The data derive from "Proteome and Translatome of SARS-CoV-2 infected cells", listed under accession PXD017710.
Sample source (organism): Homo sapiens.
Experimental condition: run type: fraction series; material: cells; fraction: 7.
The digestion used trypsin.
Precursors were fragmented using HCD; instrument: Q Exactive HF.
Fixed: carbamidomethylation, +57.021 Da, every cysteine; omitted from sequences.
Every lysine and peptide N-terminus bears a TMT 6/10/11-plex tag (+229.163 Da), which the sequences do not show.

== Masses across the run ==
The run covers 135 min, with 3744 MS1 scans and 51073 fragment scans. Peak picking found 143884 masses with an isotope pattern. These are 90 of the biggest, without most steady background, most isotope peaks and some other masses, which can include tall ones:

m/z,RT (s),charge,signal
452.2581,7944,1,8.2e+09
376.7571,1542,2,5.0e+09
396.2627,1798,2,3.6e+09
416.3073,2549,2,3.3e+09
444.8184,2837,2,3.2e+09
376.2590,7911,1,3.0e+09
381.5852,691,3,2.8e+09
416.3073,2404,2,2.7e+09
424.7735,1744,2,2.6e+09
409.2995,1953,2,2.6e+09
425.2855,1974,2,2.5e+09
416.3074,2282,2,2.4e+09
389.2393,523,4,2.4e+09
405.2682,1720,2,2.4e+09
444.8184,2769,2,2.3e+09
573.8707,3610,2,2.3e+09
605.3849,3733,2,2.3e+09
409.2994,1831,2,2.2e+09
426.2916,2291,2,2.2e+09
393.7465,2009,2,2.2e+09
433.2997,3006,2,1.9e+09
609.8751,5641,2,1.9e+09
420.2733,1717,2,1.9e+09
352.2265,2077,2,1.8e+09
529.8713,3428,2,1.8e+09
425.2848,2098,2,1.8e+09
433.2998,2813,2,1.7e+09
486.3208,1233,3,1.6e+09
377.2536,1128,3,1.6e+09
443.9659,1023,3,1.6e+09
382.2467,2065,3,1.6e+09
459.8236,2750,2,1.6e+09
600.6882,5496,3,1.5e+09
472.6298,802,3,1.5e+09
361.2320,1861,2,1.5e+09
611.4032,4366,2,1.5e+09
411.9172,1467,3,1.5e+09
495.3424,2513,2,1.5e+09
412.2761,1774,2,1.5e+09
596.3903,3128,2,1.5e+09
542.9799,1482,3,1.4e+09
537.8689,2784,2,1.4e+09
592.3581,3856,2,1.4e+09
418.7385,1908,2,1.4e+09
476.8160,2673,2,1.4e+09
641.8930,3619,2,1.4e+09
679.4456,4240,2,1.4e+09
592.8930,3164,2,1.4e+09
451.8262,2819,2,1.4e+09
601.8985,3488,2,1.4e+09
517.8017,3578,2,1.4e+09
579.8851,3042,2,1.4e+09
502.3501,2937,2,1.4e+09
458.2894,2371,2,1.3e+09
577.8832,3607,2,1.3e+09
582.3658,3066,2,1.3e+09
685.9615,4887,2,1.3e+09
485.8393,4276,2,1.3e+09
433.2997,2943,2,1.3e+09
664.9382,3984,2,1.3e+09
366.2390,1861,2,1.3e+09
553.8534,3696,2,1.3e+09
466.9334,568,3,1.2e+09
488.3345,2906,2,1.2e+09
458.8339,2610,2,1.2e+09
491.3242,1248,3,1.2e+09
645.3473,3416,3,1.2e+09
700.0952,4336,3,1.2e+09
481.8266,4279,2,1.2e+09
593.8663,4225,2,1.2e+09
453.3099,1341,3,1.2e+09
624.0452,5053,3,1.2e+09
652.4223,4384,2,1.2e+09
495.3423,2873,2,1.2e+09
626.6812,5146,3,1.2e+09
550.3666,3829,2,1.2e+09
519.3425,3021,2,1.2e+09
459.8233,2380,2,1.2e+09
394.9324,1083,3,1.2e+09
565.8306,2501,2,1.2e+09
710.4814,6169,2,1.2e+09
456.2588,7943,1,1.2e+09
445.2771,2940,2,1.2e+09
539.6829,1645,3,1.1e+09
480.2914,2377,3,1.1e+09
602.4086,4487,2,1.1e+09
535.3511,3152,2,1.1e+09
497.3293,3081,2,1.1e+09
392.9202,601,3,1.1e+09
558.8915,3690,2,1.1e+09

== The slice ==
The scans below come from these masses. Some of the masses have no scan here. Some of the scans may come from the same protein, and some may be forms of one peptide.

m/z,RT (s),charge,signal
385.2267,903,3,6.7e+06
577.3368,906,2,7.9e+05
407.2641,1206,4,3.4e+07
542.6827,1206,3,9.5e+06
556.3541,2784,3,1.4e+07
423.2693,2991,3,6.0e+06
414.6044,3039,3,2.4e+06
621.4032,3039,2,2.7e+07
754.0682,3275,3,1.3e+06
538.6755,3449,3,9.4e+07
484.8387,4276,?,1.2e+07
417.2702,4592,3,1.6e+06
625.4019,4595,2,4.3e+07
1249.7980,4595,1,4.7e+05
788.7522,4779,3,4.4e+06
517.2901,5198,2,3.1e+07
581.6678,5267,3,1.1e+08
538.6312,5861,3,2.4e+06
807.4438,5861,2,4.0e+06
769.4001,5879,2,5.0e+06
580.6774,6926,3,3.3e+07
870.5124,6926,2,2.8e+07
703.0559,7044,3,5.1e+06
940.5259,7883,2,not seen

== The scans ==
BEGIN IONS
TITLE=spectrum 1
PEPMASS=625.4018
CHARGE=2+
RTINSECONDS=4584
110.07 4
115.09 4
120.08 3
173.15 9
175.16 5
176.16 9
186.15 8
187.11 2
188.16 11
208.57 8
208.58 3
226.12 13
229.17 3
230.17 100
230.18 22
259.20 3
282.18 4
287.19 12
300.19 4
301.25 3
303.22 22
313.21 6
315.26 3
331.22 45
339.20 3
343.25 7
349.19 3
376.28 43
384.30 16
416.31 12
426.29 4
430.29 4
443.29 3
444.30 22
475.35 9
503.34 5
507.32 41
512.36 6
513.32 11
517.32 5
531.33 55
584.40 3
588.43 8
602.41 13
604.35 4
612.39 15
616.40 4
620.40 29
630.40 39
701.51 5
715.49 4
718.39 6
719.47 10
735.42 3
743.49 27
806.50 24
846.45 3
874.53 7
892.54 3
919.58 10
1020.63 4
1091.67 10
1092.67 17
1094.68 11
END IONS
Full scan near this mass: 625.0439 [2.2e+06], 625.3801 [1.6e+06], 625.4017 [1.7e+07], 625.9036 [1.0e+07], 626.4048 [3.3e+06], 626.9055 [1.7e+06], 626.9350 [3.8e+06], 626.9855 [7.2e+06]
Assignment: TISVIMK
Probability: 99%
Runners-up: none found
Peak identities: 230.17: whole tag; 531.33: b3; 331.22: b1; 376.28: y1; 507.32: y2; 630.40: b4; 620.40: y3; 743.49: b5; 806.50: y5; 444.30: b2; 303.22: a1; 612.39: b4-H2O; 602.41: a4; 416.31: a2; 513.32: b3-H2O; 919.58: y6; 719.47: y4; 874.53: b6; 503.34: a3; 300.19: ISV internal; 426.29: b2-H2O; 282.18: ISV-H2O internal; 715.49: a5; 616.40: parent-H2O 2+; 187.11: SV internal

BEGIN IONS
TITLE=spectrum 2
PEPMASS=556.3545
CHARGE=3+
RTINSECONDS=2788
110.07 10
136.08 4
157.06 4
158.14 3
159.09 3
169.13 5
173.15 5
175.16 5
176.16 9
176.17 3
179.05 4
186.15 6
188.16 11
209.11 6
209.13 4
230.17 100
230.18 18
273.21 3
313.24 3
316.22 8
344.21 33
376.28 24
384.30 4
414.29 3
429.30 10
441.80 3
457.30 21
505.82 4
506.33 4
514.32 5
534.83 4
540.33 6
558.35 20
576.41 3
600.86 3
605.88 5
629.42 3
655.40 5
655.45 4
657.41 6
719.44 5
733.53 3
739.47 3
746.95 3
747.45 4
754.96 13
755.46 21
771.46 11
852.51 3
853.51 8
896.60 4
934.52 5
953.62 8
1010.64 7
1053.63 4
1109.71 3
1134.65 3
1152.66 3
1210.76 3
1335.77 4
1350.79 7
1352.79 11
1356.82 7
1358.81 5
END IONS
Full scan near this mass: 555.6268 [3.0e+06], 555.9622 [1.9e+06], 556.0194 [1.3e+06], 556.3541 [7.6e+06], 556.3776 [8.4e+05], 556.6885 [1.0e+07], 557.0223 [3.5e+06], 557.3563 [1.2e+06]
Assignment: NLTVNYKK
Probability: 99%
Runners-up: none found
Peak identities: 230.17: whole tag; 344.21: b1; 376.28: y1; 457.30: b2; 558.35: b3; 771.46: b5; 429.30: a2; 316.22: a1; 1010.64: y4; 657.41: b4; 540.33: b3-H2O; 605.88: y6 2+; 934.52: b6; 506.33: y4 2+ 13C; 136.08: immonium Y; 505.82: y4 2+; 896.60: y3; 1109.71: y5; 1210.76: y6; 629.42: a4; 733.53: y2

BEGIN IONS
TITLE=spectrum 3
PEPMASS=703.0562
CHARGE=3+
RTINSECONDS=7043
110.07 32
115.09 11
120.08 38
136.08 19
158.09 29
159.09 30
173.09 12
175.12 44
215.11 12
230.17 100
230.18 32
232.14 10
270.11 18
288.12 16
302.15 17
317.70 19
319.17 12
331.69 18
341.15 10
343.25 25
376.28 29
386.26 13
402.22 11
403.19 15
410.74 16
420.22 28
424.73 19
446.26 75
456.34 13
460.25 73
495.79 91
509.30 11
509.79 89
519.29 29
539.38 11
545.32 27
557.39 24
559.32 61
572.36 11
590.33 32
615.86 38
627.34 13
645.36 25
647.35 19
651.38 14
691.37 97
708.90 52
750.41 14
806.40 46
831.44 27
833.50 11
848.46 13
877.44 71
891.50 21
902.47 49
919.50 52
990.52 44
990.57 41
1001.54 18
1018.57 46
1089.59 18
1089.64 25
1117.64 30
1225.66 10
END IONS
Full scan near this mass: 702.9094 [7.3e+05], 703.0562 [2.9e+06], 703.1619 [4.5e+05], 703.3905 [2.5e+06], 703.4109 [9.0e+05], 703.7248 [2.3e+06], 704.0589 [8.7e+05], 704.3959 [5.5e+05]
Assignment: FREWAVVLADTAVTSGR
Probability: 99%
Runners-up: none found
Peak identities: 230.17: whole tag; 691.37: y7; 509.79: b6 2+; 460.25: b5 2+; 877.44: y9; 559.32: b7 2+; 708.90: b10 2+; 919.50: b5; 902.47: b5-NH3; 806.40: y8; 1018.57: b6; 990.52: y10; 175.12: y1; 990.57: a6; 120.08: immonium F; 615.86: b8 2+; 590.33: y6; 159.09: immonium W; 1117.64: b7; 158.09: y1-NH3; 519.29: y5; 420.22: y4; 831.44: b4-NH3; 1089.64: a7; 645.36: b3-NH3; 891.50: a5; 424.73: b4 2+; 270.11: ADT-H2O internal; 331.69: b3 2+; 1089.59: y11; 1001.54: b6-NH3; 302.15: y3-NH3; 288.12: ADT internal; 403.19: y4-NH3; 750.41: b11-H2O 2+; 651.38: b9 2+; 848.46: b4; 215.11: y2-NH3; 173.09: TA internal; 319.17: y3; 232.14: y2

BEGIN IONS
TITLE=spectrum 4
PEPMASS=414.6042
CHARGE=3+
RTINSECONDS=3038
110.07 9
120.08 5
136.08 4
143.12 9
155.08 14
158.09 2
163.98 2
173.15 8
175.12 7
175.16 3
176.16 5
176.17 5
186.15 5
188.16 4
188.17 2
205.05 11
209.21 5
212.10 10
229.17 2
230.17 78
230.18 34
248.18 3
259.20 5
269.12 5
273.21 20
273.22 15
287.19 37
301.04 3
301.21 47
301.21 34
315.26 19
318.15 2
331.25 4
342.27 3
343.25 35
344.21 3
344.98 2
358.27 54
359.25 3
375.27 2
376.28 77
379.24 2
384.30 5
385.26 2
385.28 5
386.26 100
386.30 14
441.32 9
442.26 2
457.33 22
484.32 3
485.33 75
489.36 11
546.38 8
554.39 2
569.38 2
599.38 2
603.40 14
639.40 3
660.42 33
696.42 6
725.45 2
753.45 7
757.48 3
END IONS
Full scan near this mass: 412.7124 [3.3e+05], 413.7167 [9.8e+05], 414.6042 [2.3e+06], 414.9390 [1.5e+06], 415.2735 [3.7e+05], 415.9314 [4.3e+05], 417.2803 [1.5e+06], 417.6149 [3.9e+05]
Assignment: GVVPGGGLK
Probability: 99%
Runners-up: none found
Peak identities: 386.26: b2; 230.17: whole tag; 376.28: y1; 485.33: b3; 358.27: a2; 287.19: b1; 660.42: y5; 457.33: a3; 603.40: y4; 155.08: PG internal; 489.36: y2; 212.10: PGG internal; 546.38: y3; 753.45: b7; 696.42: b6; 259.20: a1; 269.12: PGGG internal; 639.40: b5; 757.48: y6; 359.25: y1-NH3; 379.24: y6 2+; 725.45: a7

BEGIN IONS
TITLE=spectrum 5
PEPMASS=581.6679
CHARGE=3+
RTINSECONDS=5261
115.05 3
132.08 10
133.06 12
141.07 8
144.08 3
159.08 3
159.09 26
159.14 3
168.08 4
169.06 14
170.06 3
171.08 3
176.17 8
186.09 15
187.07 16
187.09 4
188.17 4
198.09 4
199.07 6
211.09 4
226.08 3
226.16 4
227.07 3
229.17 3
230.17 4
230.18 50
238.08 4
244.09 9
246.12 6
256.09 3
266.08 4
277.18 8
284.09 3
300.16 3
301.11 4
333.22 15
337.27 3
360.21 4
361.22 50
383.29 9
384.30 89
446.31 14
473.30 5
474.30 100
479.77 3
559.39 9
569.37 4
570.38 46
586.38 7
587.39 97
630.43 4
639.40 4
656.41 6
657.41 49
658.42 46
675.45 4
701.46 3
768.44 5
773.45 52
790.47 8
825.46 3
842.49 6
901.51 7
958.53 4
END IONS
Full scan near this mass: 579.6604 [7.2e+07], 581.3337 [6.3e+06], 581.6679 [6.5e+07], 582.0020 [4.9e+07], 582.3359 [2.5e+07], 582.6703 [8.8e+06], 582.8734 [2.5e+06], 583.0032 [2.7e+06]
Assignment: not identified

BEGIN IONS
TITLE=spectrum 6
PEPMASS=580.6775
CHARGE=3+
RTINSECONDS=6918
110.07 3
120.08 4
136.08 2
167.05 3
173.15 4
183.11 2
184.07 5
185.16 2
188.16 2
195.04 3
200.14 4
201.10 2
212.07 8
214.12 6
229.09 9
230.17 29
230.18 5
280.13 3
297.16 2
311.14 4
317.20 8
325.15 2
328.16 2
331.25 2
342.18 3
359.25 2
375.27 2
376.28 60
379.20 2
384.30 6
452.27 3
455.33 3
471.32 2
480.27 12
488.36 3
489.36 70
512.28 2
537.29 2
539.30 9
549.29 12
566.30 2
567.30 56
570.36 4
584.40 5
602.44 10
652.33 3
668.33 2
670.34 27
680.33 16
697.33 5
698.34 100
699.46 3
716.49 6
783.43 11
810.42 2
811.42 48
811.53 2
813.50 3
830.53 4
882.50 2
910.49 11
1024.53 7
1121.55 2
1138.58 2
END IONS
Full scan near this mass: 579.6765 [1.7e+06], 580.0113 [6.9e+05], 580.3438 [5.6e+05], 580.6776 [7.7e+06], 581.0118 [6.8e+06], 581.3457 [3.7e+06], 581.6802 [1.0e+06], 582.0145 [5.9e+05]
Assignment: SYSMIVNNLLK
Probability: 99%
Runners-up: none found
Peak identities: 698.34: b4; 489.36: y2; 376.28: y1; 567.30: b3; 811.42: b5; 230.17: whole tag; 670.34: a4; 680.33: b4-H2O; 549.29: b3-H2O; 480.27: b2; 910.49: b6; 783.43: a5; 602.44: y3; 229.09: NN internal; 539.30: a3; 317.20: b1; 1024.53: b7; 716.49: y4; 214.12: VN internal; 830.53: y5; 813.50: y5-NH3; 342.18: NNL internal; 452.27: a2; 699.46: y4-NH3; 1138.58: b8; 201.10: NN-CO internal; 136.08: immonium Y; 359.25: y1-NH3; 328.16: VNN internal; 1121.55: b8-NH3; 882.50: a6

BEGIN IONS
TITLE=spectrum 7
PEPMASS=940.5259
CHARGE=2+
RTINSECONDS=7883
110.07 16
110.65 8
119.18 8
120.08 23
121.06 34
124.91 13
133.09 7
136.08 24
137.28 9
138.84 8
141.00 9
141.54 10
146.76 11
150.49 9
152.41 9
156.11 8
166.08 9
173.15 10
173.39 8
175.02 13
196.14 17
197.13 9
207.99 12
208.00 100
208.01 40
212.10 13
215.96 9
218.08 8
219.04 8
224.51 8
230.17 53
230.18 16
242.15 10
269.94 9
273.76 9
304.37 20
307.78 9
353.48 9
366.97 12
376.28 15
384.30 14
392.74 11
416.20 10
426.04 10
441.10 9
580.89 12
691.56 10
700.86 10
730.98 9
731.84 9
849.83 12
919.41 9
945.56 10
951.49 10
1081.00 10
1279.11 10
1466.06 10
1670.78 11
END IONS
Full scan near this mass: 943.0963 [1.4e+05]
Assignment: not identified

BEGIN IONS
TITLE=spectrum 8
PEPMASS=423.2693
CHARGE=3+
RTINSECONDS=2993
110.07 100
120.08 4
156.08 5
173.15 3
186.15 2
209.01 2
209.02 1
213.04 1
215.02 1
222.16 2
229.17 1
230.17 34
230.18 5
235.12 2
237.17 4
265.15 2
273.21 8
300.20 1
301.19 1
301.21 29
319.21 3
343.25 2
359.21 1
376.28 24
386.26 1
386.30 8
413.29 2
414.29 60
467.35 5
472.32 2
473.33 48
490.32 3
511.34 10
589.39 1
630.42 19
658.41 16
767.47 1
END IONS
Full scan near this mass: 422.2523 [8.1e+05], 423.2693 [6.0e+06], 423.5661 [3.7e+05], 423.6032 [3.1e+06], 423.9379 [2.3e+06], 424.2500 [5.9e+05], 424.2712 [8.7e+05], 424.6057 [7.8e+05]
Assignment: ALPFHPK
Probability: 99%
Runners-up: none found
Peak identities: 110.07: immonium H; 414.29: b2; 473.33: y2; 230.17: whole tag; 301.21: b1; 376.28: y1; 630.42: a4; 658.41: b4; 511.34: b3; 386.30: a2; 273.21: a1; 237.17: y2 2+; 120.08: immonium F; 235.12: HP internal

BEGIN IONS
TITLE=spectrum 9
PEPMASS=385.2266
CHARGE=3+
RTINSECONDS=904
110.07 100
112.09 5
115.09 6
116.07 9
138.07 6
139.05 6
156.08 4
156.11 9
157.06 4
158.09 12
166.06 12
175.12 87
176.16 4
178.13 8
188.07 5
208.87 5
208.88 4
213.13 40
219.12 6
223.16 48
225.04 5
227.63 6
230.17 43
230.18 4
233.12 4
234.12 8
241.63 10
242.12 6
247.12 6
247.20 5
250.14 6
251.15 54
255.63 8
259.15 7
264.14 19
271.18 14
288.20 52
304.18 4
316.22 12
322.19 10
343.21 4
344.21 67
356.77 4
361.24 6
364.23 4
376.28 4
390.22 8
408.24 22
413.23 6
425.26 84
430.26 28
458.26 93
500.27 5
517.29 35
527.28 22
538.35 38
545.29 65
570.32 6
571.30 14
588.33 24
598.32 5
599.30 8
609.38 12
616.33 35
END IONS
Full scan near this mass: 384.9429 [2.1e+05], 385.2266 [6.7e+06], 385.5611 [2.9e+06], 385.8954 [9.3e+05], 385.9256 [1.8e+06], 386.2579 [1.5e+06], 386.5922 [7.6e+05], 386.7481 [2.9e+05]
Assignment: NNSAIHIR
Probability: 99%
Runners-up: none found
Peak identities: 110.07: immonium H; 458.26: b2; 175.12: y1; 425.26: y3; 344.21: b1; 545.29: b3; 251.15: IH internal; 288.20: y2; 223.16: IH-CO internal; 230.17: whole tag; 213.13: y3 2+; 538.35: y4; 517.29: a3; 616.33: b4; 430.26: a2; 588.33: a4; 527.28: b3-H2O; 408.24: y3-NH3; 271.18: y2-NH3; 158.09: y1-NH3; 609.38: y5; 316.22: a1; 322.19: AIH internal; 599.30: b4-NH3; 598.32: b4-H2O; 112.09: immonium R-NH3; 364.23: IHI internal

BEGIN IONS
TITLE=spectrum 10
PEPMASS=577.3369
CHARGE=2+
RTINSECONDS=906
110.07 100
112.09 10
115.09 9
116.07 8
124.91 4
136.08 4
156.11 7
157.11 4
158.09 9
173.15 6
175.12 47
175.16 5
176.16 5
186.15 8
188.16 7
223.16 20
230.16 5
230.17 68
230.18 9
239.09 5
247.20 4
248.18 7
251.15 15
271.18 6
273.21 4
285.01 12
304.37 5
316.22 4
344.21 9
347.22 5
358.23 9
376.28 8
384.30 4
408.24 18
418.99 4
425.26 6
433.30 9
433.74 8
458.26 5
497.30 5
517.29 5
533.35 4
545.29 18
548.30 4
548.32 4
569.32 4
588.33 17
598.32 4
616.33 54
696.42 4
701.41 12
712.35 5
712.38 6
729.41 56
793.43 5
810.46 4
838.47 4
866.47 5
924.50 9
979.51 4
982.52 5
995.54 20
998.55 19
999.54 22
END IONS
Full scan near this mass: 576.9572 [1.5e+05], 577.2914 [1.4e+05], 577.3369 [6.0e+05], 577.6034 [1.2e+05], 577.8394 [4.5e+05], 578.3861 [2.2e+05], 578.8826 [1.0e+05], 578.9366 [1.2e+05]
Same neutral mass as scan 9, at another charge and at about the same time. Shared peaks include scan 9's b1, b2, b3, b4, y1 and y3.
Assignment: NNSAIHIR
Probability: 99%
Runners-up: none found
Peak identities: 110.07: immonium H; 230.17: whole tag; 729.41: b5; 616.33: b4; 175.12: y1; 223.16: IH-CO internal; 408.24: y3-NH3; 545.29: b3; 588.33: a4; 251.15: IH internal; 701.41: a5; 112.09: immonium R-NH3; 158.09: y1-NH3; 344.21: b1; 433.74: b6 2+; 271.18: y2-NH3; 712.38: b5-NH3; 425.26: y3; 517.29: a3; 866.47: b6; 458.26: b2; 793.43: y7-NH3; 810.46: y7; 696.42: y6; 157.11: y1-H2O; 316.22: a1; 598.32: b4-H2O; 838.47: a6

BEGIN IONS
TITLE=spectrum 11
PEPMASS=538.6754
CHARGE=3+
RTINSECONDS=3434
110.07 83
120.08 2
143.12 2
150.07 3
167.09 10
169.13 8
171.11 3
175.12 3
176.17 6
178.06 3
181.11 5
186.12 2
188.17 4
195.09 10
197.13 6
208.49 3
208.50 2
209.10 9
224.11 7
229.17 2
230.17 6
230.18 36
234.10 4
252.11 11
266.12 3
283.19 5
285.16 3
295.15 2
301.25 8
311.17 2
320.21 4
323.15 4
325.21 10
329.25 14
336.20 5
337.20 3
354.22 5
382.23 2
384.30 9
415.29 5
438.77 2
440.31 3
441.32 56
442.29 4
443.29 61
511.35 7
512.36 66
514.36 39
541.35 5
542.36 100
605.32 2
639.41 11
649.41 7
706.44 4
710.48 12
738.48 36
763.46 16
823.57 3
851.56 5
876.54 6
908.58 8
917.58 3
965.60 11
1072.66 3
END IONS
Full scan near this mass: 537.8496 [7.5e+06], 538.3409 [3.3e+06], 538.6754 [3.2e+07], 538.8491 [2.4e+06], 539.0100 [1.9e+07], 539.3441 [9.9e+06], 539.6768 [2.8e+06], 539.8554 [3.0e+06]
Assignment: not identified

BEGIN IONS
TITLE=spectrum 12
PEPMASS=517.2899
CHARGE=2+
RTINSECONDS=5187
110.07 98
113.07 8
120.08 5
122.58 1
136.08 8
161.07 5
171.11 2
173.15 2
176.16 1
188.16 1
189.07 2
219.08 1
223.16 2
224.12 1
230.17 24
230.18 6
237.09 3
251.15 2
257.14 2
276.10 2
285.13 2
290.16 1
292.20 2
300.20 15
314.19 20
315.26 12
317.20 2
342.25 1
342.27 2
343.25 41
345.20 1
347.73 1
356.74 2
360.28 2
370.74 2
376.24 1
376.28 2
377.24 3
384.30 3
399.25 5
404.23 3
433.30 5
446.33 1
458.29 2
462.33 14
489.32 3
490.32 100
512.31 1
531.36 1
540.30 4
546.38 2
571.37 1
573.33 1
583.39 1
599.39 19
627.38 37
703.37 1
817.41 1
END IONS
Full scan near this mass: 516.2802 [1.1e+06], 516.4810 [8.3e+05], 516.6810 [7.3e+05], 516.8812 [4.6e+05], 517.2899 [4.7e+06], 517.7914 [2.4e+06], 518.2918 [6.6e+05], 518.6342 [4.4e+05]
Assignment: LFHLGMS
Probability: 90%
Runners-up: none found
Peak identities: 490.32: b2; 110.07: immonium H; 343.25: b1; 627.38: b3; 230.17: whole tag; 599.39: a3; 462.33: a2; 315.26: a1; 399.25: b5 2+; 120.08: immonium F; 161.07: GM-CO internal; 237.09: y2; 189.07: GM internal; 171.11: LG internal; 276.10: y3-H2O; 251.15: HL internal; 285.13: FH internal; 223.16: HL-CO internal; 257.14: FH-CO internal; 370.74: b4 2+; 219.08: y2-H2O

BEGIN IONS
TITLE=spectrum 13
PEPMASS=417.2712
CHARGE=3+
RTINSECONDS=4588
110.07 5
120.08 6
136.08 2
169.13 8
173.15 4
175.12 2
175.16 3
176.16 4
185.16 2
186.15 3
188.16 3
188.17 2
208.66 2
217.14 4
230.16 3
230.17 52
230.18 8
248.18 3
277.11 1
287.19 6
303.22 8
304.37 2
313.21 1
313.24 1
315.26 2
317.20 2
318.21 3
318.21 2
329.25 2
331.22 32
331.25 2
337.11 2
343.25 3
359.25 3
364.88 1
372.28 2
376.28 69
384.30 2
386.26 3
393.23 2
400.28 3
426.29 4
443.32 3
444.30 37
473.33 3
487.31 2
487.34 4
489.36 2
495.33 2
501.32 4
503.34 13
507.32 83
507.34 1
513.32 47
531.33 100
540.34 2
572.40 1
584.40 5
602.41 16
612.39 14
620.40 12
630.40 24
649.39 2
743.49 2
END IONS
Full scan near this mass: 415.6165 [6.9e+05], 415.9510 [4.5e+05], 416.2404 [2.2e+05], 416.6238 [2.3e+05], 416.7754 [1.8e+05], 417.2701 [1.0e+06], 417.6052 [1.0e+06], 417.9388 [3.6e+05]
The same neutral mass as scan 1, at another charge and at about the same time. The peaks in common include that scan's b1, b2, b3, b4, b5, y1, y2 and y3.
Assignment: TISVIMK
Probability: 99%
Runners-up: none found
Peak identities: 531.33: b3; 507.32: y2; 376.28: y1; 230.17: whole tag; 513.32: b3-H2O; 444.30: b2; 331.22: b1; 630.40: b4; 602.41: a4; 612.39: b4-H2O; 503.34: a3; 620.40: y3; 303.22: a1; 426.29: b2-H2O; 359.25: y1-NH3; 743.49: b5

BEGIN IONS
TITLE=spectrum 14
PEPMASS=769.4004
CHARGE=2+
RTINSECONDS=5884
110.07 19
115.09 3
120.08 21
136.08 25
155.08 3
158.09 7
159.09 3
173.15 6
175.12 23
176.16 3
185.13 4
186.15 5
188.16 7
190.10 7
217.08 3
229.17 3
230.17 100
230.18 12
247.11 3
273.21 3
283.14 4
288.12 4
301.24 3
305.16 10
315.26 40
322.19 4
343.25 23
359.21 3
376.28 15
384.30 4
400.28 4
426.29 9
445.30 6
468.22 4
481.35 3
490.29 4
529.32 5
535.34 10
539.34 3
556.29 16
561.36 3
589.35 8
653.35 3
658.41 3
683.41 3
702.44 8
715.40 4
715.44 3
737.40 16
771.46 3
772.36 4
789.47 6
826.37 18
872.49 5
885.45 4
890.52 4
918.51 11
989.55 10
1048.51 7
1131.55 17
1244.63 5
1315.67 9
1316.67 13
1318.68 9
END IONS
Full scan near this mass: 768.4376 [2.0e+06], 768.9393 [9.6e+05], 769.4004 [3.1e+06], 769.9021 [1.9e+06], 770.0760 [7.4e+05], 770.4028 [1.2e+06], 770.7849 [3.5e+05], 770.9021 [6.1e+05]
Assignment: IM[Oxidation]YLSEAYFR
Probability: 99%
Runners-up: none found
Peak identities: 230.17: whole tag; 315.26: a1; 136.08: immonium Y; 343.25: b1; 175.12: y1; 120.08: immonium F; 1131.55: y9-CH4SO; 737.40: parent-CH4SO 2+; 556.29: y4; 918.51: b6-CH4SO; 305.16: y2-NH3; 989.55: b7-CH4SO; 426.29: b2-CH4SO; 589.35: b3-CH4SO; 702.44: b4-CH4SO; 1048.51: y8; 158.09: y1-NH3; 789.47: b5-CH4SO; 772.36: y6; 885.45: y7; 288.12: SEA internal; 322.19: y2; 490.29: b2; 468.22: y3-NH3; 653.35: b3

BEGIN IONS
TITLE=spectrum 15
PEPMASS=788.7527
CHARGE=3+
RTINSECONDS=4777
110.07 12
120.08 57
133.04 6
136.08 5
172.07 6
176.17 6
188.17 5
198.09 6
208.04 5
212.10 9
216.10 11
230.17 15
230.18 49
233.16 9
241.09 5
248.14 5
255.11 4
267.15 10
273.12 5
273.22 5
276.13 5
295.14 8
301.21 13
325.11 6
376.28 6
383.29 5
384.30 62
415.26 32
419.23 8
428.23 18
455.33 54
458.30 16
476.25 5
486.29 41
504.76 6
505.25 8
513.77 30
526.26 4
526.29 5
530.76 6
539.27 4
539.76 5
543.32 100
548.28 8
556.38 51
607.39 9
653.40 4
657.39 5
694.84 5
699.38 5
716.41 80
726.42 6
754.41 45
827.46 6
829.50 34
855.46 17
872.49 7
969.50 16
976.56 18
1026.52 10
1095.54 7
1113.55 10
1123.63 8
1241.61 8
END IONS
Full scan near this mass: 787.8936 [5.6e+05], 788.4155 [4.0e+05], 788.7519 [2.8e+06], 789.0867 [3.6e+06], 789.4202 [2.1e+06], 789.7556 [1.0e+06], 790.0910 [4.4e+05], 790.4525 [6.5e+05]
Assignment: no reliable match

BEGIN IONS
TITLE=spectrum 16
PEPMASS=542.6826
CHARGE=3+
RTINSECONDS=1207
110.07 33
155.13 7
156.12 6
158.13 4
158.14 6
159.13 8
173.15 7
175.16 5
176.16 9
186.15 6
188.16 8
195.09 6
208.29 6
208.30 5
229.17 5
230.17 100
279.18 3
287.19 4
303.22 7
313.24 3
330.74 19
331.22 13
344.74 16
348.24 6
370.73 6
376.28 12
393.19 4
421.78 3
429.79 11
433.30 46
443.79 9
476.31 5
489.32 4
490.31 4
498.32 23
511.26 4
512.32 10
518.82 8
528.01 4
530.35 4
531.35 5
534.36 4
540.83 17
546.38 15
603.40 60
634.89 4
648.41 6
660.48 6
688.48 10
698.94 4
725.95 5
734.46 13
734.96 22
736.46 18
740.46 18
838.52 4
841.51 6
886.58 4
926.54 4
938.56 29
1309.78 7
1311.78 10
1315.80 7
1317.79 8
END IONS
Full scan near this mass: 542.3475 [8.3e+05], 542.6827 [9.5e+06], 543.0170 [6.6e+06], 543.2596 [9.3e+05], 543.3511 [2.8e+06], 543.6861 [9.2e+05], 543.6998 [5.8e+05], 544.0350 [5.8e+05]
Assignment: TKPTHGIGK
Probability: 99%
Runners-up: none found
Peak identities: 230.17: whole tag; 603.40: y4; 433.30: y2; 110.07: immonium H; 938.56: y7; 740.46: y5; 540.83: b6 2+; 344.74: b2 2+; 546.38: y3; 331.22: b1; 376.28: y1; 688.48: b2; 512.32: b5 2+; 443.79: b4 2+; 303.22: a1; 370.73: y5 2+; 660.48: a2; 648.41: y8 2+; 841.51: y6; 195.09: HG internal; 393.19: PTHG internal; 886.58: b4

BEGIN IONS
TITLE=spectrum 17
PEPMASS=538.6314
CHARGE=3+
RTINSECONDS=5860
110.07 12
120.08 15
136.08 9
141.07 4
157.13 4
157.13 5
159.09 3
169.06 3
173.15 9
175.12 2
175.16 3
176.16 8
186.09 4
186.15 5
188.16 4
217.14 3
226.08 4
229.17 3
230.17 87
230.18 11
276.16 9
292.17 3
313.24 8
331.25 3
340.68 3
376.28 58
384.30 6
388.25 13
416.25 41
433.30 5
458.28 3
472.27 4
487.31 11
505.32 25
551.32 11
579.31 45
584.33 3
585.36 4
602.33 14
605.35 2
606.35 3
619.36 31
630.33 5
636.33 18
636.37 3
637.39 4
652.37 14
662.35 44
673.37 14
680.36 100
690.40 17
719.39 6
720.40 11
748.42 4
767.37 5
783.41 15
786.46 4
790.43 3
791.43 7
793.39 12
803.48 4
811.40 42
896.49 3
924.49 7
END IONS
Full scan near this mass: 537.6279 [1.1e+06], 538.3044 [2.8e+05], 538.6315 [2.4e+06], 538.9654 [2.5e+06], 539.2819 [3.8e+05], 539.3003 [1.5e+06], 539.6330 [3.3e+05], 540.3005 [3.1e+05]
Assignment: WYTMLANEK
Probability: 99%
Runners-up: none found
Peak identities: 680.36: b3; 230.17: whole tag; 376.28: y1; 579.31: b2; 662.35: b3-H2O; 811.40: b4; 416.25: b1; 619.36: y3; 505.32: y2; 690.40: y4; 783.41: a4; 602.33: y3-NH3; 652.37: a3; 673.37: y4-NH3; 388.25: a1; 793.39: b4-H2O; 551.32: a2; 487.31: y2-H2O; 136.08: immonium Y; 924.49: b5; 786.46: y5-NH3; 186.09: AN internal; 803.48: y5; 159.09: immonium W; 896.49: a5

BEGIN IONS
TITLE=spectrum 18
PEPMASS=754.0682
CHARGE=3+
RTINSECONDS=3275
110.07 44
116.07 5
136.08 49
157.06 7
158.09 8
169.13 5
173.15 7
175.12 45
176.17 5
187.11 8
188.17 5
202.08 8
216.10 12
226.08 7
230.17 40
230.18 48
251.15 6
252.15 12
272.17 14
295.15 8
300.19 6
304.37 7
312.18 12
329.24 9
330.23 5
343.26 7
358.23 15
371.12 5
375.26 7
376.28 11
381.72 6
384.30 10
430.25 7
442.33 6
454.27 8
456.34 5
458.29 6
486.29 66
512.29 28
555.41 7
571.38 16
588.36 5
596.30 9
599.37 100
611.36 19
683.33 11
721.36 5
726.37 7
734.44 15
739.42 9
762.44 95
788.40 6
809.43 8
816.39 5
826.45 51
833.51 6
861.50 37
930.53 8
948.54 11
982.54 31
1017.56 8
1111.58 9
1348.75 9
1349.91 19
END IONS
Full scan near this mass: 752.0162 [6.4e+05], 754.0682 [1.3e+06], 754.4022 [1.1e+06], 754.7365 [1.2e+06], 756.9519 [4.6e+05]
Assignment: QQLYVSSNEGVSQVSLHR
Probability: 99%
Runners-up: none found
Peak identities: 599.37: b3; 762.44: b4; 486.29: b2; 826.45: y7; 136.08: immonium Y; 175.12: y1; 110.07: immonium H; 230.17: whole tag; 861.50: b5; 982.54: y9; 512.29: y4; 611.36: y5; 571.38: a3; 358.23: b1; 734.44: a4; 312.18: y2; 216.10: SQ internal; 948.54: b6; 1111.58: y10; 739.42: y6; 295.15: y2-NH3; 1017.56: b7-H2O; 930.53: b6-H2O; 187.11: VS internal; 158.09: y1-NH3; 202.08: SN internal; 809.43: y7-NH3; 833.51: a5; 300.19: VSL internal; 251.15: LH internal; 458.29: a2; 330.23: a1

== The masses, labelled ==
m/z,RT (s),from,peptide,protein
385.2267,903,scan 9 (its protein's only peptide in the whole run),NNSAIHIR,POP7 (rests on one peptide)
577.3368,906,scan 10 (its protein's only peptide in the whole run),NNSAIHIR,POP7 (rests on one peptide)
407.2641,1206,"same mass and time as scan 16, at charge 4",TKPTHGIGK,MRPL48
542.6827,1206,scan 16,TKPTHGIGK,MRPL48
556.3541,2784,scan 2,NLTVNYKK,SQOR
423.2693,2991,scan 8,ALPFHPK,SEMA3C
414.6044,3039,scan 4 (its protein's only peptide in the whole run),GVVPGGGLK,EIF3J (rests on one peptide)
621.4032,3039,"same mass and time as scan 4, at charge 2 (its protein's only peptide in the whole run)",GVVPGGGLK,EIF3J (rests on one peptide)
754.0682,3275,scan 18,QQLYVSSNEGVSQVSLHR,SEMA3C
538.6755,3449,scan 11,not assigned,-
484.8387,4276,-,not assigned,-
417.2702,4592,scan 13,TISVIMK,SQOR
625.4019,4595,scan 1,TISVIMK,SQOR
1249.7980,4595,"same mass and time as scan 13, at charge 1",TISVIMK,SQOR
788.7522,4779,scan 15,not assigned,-
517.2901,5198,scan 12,LFHLGMS,SQOR
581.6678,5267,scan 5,not assigned,-
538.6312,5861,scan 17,WYTMLANEK,SPRYD4
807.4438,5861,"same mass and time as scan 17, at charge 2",WYTMLANEK,SPRYD4
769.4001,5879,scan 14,IM[Oxidation]YLSEAYFR,SQOR
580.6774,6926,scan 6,SYSMIVNNLLK,CACYBP
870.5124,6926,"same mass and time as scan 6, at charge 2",SYSMIVNNLLK,CACYBP
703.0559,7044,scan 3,FREWAVVLADTAVTSGR,SPRYD4
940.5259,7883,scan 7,not assigned,-

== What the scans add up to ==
- Scans 1, 2, 12, 13 and 14: 4 peptides of Sulfide:quinone oxidoreductase, mitochondrial (SQOR, Q9Y6N5). These scans cover residues 208-217, 254-261, 359-365 and 444-450 of its 450 residues.
- Scans 3 and 17: 2 peptides of SPRY domain-containing protein 4 (SPRYD4, Q8WW59). These scans cover residues 71-87 and 131-139 of its 207 residues.
- Scans 8 and 18: 2 peptides of Semaphorin-3C (SEMA3C, Q99985). These scans cover residues 496-513 and 685-691 of its 751 residues.